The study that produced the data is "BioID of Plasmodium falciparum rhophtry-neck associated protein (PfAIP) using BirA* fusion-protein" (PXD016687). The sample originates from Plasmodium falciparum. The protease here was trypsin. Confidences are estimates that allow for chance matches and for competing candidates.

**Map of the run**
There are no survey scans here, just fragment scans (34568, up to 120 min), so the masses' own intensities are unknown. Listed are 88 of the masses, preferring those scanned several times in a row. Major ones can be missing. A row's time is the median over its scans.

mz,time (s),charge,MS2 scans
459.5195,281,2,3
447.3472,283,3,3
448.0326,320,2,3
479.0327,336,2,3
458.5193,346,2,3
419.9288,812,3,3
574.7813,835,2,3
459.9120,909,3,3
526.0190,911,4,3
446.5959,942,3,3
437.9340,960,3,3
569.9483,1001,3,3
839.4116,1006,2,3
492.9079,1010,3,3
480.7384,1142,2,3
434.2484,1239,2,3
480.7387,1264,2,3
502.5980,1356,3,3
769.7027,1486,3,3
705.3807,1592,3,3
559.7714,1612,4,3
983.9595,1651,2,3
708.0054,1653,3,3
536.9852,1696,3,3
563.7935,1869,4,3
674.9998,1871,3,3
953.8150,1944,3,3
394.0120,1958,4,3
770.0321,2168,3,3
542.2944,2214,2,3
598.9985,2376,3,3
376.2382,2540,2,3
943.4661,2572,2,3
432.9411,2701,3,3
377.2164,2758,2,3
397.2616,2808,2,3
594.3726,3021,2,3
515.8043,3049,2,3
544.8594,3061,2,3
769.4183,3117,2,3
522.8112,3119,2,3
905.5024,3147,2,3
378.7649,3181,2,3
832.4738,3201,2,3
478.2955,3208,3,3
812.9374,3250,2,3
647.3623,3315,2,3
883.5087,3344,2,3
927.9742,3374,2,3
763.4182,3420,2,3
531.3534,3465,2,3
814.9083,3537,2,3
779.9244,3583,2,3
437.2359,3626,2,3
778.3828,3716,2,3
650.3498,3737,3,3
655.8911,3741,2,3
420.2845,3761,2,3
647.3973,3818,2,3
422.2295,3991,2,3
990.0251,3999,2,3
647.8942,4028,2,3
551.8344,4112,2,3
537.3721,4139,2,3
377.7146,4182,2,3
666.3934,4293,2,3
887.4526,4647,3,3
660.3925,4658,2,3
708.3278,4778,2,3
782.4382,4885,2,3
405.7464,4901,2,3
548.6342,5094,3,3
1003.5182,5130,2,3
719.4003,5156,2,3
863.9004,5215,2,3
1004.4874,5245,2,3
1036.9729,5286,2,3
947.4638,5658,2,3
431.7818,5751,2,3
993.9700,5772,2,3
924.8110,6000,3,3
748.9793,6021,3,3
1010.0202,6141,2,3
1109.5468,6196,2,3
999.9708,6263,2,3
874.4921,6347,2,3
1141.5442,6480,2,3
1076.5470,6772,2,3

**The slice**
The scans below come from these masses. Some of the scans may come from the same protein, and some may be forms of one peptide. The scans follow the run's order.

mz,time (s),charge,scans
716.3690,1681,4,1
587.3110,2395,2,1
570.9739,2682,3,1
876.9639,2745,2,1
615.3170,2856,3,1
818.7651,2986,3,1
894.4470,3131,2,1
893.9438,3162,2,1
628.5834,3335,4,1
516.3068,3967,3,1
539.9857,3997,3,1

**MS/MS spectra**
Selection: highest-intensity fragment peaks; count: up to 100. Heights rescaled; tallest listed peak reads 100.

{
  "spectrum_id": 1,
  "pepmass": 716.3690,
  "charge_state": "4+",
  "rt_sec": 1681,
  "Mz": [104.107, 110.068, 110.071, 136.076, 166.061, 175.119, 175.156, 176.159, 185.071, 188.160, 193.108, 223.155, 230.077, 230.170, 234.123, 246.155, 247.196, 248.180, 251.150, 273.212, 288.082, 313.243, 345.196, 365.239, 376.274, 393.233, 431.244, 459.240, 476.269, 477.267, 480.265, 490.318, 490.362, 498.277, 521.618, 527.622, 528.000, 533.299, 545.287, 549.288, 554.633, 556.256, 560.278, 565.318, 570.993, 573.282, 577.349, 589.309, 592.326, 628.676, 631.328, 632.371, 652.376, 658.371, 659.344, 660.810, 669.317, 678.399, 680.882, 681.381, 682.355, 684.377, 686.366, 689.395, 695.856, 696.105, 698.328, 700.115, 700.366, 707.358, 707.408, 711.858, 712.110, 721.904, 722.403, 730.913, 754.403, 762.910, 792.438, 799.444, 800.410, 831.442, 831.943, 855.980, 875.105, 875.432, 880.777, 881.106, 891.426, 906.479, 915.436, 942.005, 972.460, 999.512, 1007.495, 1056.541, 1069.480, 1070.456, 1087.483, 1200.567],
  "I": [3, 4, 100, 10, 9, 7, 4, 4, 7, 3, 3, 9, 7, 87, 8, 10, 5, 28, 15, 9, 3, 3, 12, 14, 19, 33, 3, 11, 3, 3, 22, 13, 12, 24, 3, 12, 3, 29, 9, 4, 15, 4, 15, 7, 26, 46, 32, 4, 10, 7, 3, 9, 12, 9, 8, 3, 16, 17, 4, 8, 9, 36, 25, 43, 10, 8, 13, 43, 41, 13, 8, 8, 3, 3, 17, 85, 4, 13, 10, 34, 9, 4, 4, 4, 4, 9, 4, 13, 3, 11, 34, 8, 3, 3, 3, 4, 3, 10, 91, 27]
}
Candidates, best first: {"(tmt)-DNNLNDGDIHM(ox)NK(tmt)NNTSNK(tmt) as its M+1 isotope": 0.99}
Fragment matches: immonium H (110.071); internal IH-28 (223.155); internal ND (230.077); cleaved tag (230.170); internal IH (251.150); internal DGD (288.082); b1 (345.196); y1 (376.274); a2 (431.244); b2 (459.240); y2 (490.318); a3 (545.287); y10^3 (554.633); b3-17 (556.256); b3 (573.282); y3 (577.349); y11^3 (592.326); y7^2 (632.371); a4 (658.371); b10^2 (669.317); y4 (678.399); y8-17^2 (680.882); y8-17^2+i (681.381); b4 (686.366); y8^2 (689.395); parent-64^4 (700.115); parent-64^4+i (700.366); parent-17^4 (711.858); parent-17^4+i (712.110); y9-64^2 (730.913); y9-17^2 (754.403); y9^2 (762.910); y5 (792.438); y10-64^2 (799.444); b5 (800.410); y10^2 (831.442); y10^2+i (831.943); y6 (906.479); b6 (915.436); b7 (972.460); b8-18 (1069.480); b8-17 (1070.456); b8 (1087.483); b9 (1200.567)

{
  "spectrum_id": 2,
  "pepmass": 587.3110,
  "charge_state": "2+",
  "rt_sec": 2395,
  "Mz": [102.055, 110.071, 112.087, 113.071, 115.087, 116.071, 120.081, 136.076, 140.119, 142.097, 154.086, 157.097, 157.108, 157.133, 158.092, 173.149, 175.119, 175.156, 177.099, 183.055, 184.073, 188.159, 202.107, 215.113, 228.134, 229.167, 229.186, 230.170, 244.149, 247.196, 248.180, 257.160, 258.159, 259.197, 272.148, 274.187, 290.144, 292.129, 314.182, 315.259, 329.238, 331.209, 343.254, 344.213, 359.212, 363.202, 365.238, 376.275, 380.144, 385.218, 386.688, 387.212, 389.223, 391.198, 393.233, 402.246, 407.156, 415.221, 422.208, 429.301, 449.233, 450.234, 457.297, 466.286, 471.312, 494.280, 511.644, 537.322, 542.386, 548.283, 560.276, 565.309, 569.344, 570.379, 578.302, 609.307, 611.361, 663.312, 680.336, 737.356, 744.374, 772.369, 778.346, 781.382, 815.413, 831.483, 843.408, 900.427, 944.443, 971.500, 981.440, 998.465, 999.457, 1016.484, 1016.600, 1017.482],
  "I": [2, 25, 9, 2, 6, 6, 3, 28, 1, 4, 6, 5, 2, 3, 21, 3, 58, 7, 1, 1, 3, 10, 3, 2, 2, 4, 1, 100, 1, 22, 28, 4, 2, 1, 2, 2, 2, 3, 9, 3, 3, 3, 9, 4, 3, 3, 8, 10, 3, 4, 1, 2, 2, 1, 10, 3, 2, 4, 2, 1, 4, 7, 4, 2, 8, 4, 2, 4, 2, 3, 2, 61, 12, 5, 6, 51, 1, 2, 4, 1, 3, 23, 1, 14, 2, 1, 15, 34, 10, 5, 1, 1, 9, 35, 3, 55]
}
Candidates, best first: {"(tmt)-YTDYAGVR": 0.99}
Fragment matches: immonium R-17 (112.087); immonium Y (136.076); internal GV (157.097); y1-18 (157.108); y1-17 (158.092); y1 (175.119); internal AGV (228.134); cleaved tag (230.170); y2-17 (257.160); y2 (274.187); internal YAG (292.129); y3-17 (314.182); y3 (331.209); a1 (365.238); internal TDY (380.144); y4-17 (385.218); y7^2 (391.198); b1 (393.233); y4 (402.246); internal DYAG (407.156); a2 (466.286); b2 (494.280); y5-17 (548.283); y5 (565.309); parent-18^2 (578.302); b3 (609.307); y6-17 (663.312); y6 (680.336); a4 (744.374); b4 (772.369); y7 (781.382); a5 (815.413); b5 (843.408); b6 (900.427)

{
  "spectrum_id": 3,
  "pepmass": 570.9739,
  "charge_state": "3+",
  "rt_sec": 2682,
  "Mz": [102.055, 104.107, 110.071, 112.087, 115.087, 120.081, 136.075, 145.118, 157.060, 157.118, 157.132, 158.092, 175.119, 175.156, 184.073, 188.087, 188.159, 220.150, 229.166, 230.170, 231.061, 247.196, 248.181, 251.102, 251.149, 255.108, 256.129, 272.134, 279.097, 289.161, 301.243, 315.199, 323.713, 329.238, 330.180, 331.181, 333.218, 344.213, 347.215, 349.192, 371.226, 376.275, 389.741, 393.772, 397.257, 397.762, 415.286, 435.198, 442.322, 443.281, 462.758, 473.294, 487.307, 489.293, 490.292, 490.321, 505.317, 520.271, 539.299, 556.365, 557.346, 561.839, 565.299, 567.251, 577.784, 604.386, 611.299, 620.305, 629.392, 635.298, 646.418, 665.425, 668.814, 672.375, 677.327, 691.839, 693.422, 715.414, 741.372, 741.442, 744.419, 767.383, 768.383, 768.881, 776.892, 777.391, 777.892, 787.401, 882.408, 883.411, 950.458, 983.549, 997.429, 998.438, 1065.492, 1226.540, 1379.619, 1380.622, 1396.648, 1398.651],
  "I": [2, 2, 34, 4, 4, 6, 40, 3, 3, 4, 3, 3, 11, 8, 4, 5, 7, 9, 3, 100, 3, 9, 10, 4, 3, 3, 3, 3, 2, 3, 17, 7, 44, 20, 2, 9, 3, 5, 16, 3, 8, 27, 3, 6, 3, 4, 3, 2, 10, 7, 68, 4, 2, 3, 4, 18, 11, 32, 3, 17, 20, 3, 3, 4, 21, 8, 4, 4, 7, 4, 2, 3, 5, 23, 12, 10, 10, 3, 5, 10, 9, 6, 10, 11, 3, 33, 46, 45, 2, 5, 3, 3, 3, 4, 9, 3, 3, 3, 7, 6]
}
Candidates, best first: {"(tmt)-VLDDDYDRNK(tmt)": 0.99}
Fragment matches: immonium R-17 (112.087); immonium Y (136.075); cleaved tag (230.170); internal DD (231.061); internal DY-28 (251.102); internal DR (272.134); internal DY (279.097); a1 (301.243); y3-17^2 (315.199); y3^2 (323.713); b1 (329.238); y1 (376.275); internal YDR (435.198); b2 (442.322); y5^2 (462.758); y2-17 (473.294); y2 (490.321); y6^2 (520.271); b3 (557.346); parent-17^3 (565.299); y7^2 (577.784); b8^2 (611.299); y3-17 (629.392); y8^2 (635.298); y3 (646.418); b4 (672.375); y9^2 (691.839); y4-17 (744.419); b5 (787.401); b6 (950.458); b7 (1065.492)

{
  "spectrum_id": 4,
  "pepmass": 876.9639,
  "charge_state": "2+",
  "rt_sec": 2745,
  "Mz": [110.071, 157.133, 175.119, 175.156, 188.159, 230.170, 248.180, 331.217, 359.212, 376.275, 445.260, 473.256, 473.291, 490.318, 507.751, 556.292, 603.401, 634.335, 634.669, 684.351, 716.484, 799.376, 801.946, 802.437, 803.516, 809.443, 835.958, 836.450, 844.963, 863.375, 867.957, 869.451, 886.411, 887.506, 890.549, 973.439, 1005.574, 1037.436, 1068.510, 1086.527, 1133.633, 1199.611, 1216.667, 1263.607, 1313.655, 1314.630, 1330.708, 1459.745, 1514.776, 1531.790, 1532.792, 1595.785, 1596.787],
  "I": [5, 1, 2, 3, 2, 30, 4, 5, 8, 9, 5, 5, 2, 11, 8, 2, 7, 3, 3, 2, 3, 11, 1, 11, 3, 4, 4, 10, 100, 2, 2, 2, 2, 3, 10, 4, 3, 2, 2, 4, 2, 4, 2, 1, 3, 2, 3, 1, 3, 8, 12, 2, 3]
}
Candidates, best first: {"(tmt)-ENM(ox)QDSSLINK(tmt)": 0.99}
Fragment matches: cleaved tag (230.170); a1 (331.217); b1 (359.212); y1 (376.275); a2 (445.260); b2 (473.256); y2-17 (473.291); y2 (490.318); b3-64 (556.292); y3 (603.401); b4-64 (684.351); y4 (716.484); b5-64 (799.376); y5 (803.516); parent-64^2 (844.963); b5 (863.375); parent-18^2 (867.957); b6-64 (886.411); y6 (890.549); b7-64 (973.439); y7 (1005.574); b7 (1037.436); b8-64 (1086.527); y8 (1133.633); b9-64 (1199.611); y9-64 (1216.667); b9 (1263.607); b10-64 (1313.655); y10-64 (1330.708)

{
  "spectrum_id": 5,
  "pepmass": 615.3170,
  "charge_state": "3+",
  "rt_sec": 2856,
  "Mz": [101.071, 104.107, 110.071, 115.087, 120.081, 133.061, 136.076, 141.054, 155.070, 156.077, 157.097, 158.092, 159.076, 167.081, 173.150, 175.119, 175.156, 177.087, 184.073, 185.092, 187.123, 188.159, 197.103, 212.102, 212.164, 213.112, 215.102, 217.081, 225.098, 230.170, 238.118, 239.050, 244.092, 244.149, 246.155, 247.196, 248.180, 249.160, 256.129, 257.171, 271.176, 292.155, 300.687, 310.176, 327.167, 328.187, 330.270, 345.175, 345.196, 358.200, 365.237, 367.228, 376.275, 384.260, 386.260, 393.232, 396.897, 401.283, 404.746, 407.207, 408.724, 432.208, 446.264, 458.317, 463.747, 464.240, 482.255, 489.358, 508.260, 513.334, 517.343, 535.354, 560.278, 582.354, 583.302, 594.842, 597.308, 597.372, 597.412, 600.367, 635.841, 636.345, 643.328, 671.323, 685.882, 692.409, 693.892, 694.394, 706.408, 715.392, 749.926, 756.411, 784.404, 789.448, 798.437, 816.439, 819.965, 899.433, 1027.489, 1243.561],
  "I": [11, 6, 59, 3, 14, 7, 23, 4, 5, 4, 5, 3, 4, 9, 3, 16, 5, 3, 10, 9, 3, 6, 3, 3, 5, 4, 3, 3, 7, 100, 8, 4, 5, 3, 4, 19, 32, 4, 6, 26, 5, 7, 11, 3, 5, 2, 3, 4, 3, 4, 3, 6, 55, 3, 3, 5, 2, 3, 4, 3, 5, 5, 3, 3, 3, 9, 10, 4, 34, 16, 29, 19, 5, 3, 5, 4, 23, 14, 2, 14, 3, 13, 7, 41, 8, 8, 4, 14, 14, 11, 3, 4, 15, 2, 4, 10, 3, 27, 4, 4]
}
Candidates, best first: {"(tmt)-YDYIDQTDSHK(tmt) as its M+1 isotope": 0.99}
Fragment matches: immonium Q (101.071); immonium H (110.071); immonium Y (136.076); cleaved tag (230.170); y2^2 (257.171); y3^2 (300.687); y4^2 (358.200); a1 (365.237); y1 (376.275); b1 (393.232); y5^2 (408.724); y6-18^2 (463.747); y6-17^2 (464.240); b2 (508.260); y2 (513.334); y3-18 (582.354); y3 (600.367); a3 (643.328); b3 (671.323); y4 (715.392); a4 (756.411); b4 (784.404); y5-18 (798.437); y5 (816.439); b5 (899.433); b6 (1027.489); b8 (1243.561)

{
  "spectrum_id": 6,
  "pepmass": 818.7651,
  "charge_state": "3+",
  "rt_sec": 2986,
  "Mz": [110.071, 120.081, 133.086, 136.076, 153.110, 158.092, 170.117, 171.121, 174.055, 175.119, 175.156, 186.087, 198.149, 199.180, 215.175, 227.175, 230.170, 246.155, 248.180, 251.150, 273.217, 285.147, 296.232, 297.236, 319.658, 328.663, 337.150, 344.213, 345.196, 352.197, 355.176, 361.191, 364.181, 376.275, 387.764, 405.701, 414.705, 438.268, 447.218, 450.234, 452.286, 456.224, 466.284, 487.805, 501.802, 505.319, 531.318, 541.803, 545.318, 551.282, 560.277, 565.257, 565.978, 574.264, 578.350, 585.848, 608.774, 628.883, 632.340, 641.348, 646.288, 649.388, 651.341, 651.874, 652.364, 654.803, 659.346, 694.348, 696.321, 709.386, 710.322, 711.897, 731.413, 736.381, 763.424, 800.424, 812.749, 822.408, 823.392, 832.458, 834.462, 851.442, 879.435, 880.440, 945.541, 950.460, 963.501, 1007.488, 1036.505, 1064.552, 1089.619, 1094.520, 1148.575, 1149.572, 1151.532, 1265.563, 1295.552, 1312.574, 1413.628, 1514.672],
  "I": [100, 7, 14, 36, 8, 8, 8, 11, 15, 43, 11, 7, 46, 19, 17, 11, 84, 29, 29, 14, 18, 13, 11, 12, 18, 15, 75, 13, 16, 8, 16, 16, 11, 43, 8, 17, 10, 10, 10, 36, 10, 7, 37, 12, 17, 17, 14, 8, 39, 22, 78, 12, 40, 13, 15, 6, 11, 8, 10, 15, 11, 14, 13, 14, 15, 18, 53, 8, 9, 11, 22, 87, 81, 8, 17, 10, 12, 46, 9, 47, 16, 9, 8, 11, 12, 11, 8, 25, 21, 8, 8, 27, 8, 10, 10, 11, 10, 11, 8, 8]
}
Candidates, best first: {"(tmt)-K(tmt)NTEASVNN(deam)NVEENYLR as its M+1 isotope": 0.80}
Fragment matches: immonium Y (136.076); y1-17 (158.092); y1 (175.119); cleaved tag (230.170); b4^2 (466.284); b5^2 (501.802); b6^2 (545.318); b7-18^2 (585.848); b8^2 (651.874); y5 (694.348); b9^2 (709.386); parent-17^3 (812.749); y6 (823.392); y8 (1036.505); b6 (1089.619); y9 (1151.532); y10 (1265.563)

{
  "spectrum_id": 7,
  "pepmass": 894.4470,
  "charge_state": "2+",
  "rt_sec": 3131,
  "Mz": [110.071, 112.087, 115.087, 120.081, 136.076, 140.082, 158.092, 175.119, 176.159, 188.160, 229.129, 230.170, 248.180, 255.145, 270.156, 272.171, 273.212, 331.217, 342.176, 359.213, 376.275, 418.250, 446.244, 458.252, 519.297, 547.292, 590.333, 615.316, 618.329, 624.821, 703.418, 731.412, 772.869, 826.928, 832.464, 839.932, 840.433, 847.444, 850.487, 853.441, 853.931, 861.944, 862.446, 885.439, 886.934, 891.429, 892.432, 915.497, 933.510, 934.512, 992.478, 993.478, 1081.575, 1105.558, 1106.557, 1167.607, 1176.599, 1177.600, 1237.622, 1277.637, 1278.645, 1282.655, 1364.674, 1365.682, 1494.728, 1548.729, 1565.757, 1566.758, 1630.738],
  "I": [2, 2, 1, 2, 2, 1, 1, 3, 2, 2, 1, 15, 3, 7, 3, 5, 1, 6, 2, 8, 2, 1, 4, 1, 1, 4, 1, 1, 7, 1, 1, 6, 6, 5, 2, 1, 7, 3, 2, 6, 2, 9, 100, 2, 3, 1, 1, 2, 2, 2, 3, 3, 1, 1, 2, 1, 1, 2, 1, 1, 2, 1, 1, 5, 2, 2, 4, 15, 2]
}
Candidates, best first: {"(tmt)-ESTAITTFSNM(ox)SPR as its M+1 isotope": 0.95}
Fragment matches: immonium R-17 (112.087); immonium F (120.081); y1-17 (158.092); y1 (175.119); cleaved tag (230.170); y2-17 (255.145); y2 (272.171); a1 (331.217); y3-17 (342.176); b1 (359.213); a2 (418.250); b2 (446.244); a3 (519.297); b3 (547.292); a4 (590.333); b4 (618.329); a5 (703.418); b5 (731.412); b6 (832.464); parent-64^2 (861.944); parent-64^2+i (862.446); parent-17^2 (885.439); y8-64 (891.429); y8-64+i (892.432); b7-18 (915.497); b7 (933.510); b7+i (934.512); y9-64 (992.478); y9-64+i (993.478); y10-64 (1105.558); y10-64+i (1106.557); b9 (1167.607); y11-64 (1176.599); y11-64+i (1177.600); y13-64 (1364.674); y13-64+i (1365.682)

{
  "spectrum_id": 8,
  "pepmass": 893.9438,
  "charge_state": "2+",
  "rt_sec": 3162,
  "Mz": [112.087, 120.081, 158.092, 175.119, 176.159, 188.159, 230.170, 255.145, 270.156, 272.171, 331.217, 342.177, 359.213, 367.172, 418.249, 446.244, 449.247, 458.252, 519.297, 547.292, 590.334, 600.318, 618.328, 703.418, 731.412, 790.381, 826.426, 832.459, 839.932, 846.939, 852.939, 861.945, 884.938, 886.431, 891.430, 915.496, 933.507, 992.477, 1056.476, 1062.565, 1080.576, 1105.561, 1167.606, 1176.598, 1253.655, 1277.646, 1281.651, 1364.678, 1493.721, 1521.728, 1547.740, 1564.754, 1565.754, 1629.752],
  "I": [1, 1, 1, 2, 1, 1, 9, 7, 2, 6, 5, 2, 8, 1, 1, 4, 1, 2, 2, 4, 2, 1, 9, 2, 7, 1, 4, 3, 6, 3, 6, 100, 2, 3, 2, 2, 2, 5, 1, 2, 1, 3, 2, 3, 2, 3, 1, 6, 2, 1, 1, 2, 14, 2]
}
Candidates, best first: {"(tmt)-ESTAITTFSNM(ox)SPR": 0.99}
Fragment matches: immonium R-17 (112.087); immonium F (120.081); y1-17 (158.092); y1 (175.119); cleaved tag (230.170); y2-17 (255.145); y2 (272.171); a1 (331.217); y3-17 (342.177); b1 (359.213); a2 (418.249); b2 (446.244); a3 (519.297); b3 (547.292); a4 (590.334); b4-18 (600.318); b4 (618.328); a5 (703.418); b5 (731.412); y7-64 (790.381); b6 (832.459); parent-64^2 (861.945); parent-18^2 (884.938); y8-64 (891.430); b7-18 (915.496); b7 (933.507); y9-64 (992.477); y9 (1056.476); b8-18 (1062.565); b8 (1080.576); y10-64 (1105.561); b9 (1167.606); y11-64 (1176.598); a10 (1253.655); y12-64 (1277.646); b10 (1281.651); y13-64 (1364.678)

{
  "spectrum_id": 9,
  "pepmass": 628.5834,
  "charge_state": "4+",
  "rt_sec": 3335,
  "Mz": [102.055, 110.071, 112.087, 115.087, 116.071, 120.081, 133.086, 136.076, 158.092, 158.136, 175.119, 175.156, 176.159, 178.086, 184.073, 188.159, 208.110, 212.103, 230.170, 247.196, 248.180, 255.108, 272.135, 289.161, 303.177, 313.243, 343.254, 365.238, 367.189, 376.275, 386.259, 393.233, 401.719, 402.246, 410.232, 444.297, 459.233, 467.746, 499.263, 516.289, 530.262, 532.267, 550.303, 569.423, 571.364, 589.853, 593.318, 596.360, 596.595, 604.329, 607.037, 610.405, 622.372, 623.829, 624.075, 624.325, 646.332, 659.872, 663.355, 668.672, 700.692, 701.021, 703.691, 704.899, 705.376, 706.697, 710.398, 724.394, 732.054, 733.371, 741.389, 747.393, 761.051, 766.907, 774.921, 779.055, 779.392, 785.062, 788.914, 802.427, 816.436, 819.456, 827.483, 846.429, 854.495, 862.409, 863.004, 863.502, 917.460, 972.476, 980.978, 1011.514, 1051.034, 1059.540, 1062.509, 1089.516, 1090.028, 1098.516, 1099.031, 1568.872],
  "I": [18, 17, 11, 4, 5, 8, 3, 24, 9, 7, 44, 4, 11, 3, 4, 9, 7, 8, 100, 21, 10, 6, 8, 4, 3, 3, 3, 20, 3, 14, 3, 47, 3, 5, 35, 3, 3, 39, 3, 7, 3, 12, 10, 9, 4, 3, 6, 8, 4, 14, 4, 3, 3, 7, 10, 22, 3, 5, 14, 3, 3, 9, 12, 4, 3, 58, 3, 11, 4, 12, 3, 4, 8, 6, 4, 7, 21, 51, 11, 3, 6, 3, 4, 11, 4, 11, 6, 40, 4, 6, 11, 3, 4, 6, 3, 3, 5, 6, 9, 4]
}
Candidates, best first: {"(tmt)-YPNEEVK(tmt)EEDRFNLNR as its M+1 isotope": 0.99}
Fragment matches: immonium E (102.055); immonium R-17 (112.087); immonium F (120.081); immonium Y (136.076); y1-17 (158.092); y1 (175.119); internal PN (212.103); cleaved tag (230.170); y2-17 (272.135); y2 (289.161); a1 (365.238); b1 (393.233); y6-17^2 (401.719); y3 (402.246); y6^2 (410.232); y7-17^2 (459.233); y7^2 (467.746); y4-17 (499.263); y4 (516.289); y8^2 (532.267); y11^3 (550.303); y12^3 (593.318); b3 (604.329); parent-18^4 (623.829); parent-17^4 (624.075); parent-17^4+i (624.325); y5-17 (646.332); b7^2 (659.872); y5 (663.355); b13^3 (703.691); a4 (705.376); y15^3 (706.697); b8^2 (724.394); b4 (733.371); b14^3 (741.389); y10-17^2 (766.907); b9^2 (788.914); y6-17 (802.427); y11-17^2 (816.436); y6 (819.456); b10^2 (846.429); b5 (862.409); y7-17 (917.460); y15-17^2 (1051.034); y15^2 (1059.540)

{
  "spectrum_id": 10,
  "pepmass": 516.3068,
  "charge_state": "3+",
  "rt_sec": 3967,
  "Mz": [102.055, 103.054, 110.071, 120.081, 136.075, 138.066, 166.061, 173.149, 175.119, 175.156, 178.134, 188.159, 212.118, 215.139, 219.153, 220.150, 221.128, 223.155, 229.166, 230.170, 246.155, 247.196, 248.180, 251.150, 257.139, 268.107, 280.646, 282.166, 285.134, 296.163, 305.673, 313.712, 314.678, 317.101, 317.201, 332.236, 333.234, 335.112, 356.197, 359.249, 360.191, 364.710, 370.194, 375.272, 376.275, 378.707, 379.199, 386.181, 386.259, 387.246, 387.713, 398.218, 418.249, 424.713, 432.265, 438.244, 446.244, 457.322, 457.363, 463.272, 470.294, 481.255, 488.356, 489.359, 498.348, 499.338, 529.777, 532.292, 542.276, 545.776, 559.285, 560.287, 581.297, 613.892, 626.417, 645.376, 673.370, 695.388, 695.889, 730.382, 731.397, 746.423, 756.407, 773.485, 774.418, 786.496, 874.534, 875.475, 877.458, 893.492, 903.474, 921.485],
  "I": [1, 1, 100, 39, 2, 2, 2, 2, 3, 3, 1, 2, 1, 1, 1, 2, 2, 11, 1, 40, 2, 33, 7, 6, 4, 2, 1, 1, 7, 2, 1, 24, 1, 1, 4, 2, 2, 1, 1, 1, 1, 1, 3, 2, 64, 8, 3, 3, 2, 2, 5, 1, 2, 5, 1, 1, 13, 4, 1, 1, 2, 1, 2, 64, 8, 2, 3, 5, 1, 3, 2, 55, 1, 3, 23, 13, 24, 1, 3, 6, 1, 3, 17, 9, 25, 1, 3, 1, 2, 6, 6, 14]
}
Candidates, best first: {"(tmt)-SENITFHIK(tmt)": 0.99}
Fragment matches: immonium E (102.055); immonium H (110.071); immonium F (120.081); internal IT (215.139); internal HI-28 (223.155); cleaved tag (230.170); internal HI (251.150); internal FH-28 (257.139); internal FH (285.134); y3^2 (313.712); b1 (317.201); y1-17 (359.249); y1 (376.275); internal TFH (386.181); y4^2 (387.246); internal FHI (398.218); a2 (418.249); b2 (446.244); y2 (489.359); b7^2 (529.777); a3 (532.292); b3-18 (542.276); b3 (560.287); y3 (626.417); a4 (645.376); b4 (673.370); a5 (746.423); b5-18 (756.407); y4 (773.485); b5 (774.418); y5 (874.534); a6 (893.492); b6-18 (903.474); b6 (921.485)

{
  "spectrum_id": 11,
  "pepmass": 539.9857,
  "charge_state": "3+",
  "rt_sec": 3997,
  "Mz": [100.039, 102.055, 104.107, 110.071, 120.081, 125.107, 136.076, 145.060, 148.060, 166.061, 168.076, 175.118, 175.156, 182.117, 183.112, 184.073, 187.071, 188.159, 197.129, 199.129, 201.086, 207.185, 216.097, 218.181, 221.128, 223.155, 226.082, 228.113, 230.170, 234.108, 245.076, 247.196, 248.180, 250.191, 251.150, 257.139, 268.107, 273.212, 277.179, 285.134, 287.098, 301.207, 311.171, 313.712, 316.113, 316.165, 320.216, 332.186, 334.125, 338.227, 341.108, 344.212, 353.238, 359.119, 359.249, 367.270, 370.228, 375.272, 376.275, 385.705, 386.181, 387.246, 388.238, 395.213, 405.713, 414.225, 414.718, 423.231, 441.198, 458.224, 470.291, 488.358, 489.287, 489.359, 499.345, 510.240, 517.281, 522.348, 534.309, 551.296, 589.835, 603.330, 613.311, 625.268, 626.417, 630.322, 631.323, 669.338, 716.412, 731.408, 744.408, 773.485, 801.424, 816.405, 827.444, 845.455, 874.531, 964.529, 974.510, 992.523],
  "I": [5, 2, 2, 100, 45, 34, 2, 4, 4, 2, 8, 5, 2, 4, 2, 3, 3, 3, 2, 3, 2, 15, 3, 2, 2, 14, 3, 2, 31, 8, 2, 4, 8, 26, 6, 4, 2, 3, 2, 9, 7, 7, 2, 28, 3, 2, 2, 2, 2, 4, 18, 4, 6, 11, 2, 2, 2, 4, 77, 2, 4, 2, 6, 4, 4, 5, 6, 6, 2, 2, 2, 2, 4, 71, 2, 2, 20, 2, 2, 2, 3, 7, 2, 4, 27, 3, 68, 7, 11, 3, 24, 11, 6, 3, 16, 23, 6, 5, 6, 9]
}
Compared with scan 10, this peptide measures about 71.04 Da heavier. Recurring here: scan 10's y1, y2, y3, y3^2, y4, y4^2 and y5. Shifted by that mass: scan 10's b1 to 388.238 (b2 here), b2 to 517.281 (b3 here), b3 to 631.323 (b4 here), b4 to 744.408 (b5 here), b5 to 845.455 (b6 here).
Candidates, best first: {"(tmt)-ASENITFHIK(tmt)": 0.99}
Fragment matches: immonium E (102.055); immonium H (110.071); immonium F (120.081); internal HI-28 (223.155); cleaved tag (230.170); internal HI (251.150); internal FH-28 (257.139); a1 (273.212); internal FH (285.134); b1 (301.207); y3^2 (313.712); y1-17 (359.249); b2-18 (370.228); y1 (376.275); internal TFH (386.181); y4^2 (387.246); b2 (388.238); internal ENIT (458.224); a3 (489.287); y2 (489.359); b3 (517.281); parent-17^3 (534.309); a4 (603.330); b4-18 (613.311); y3 (626.417); b4 (631.323); a5 (716.412); b5 (744.408); y4 (773.485); b6-18 (827.444); b6 (845.455); y5 (874.531); a7 (964.529); b7-18 (974.510); b7 (992.523)

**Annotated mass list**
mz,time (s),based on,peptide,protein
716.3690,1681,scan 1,(tmt)-DNNLNDGDIHM(ox)NK(tmt)NNTSNK(tmt) as its M+1 isotope,"Secreted ookinete protein, putative (Q8I255)"
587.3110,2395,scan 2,(tmt)-YTDYAGVR,Regulator of initiation factor 2 (eIF2) (C0H485)
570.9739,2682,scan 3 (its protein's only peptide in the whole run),(tmt)-VLDDDYDRNK(tmt),"LEM3/CDC50 family protein, putative (Q8IJB1) (rests on one peptide)"
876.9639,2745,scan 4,(tmt)-ENM(ox)QDSSLINK(tmt),"Heat shock protein 90, putative (Q8III6)"
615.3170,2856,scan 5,(tmt)-YDYIDQTDSHK(tmt) as its M+1 isotope,Regulator of initiation factor 2 (eIF2) (C0H485)
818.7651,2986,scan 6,(tmt)-K(tmt)NTEASVNN(deam)NVEENYLR as its M+1 isotope (uncertain),"Secreted ookinete protein, putative (Q8I255), if the peptide is right"
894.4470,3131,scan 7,(tmt)-ESTAITTFSNM(ox)SPR as its M+1 isotope,PFS38
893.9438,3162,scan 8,(tmt)-ESTAITTFSNM(ox)SPR,PFS38
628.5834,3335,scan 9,(tmt)-YPNEEVK(tmt)EEDRFNLNR as its M+1 isotope,PFS38
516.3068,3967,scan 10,(tmt)-SENITFHIK(tmt),"Heat shock protein 90, putative (Q8III6)"
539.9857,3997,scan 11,(tmt)-ASENITFHIK(tmt),"Heat shock protein 90, putative (Q8III6)"

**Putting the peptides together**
- Scans 2 and 5: 2 peptides of Regulator of initiation factor 2 (eIF2) (PF3D7_0322400, C0H485). These scans cover residues 757-764 and 780-790 of its 867 residues.
- Scans 4, 10 and 11: 3 peptides of Heat shock protein 90, putative (PF3D7_1118200, Q8III6). These scans cover residues 123-132 and 566-576 of its 930 residues.
- Scans 7, 8 and 9: 2 peptides of Merozoite surface protein P38 (PFS38, Q8I423). These scans cover residues 165-178 and 217-232 of its 349 residues.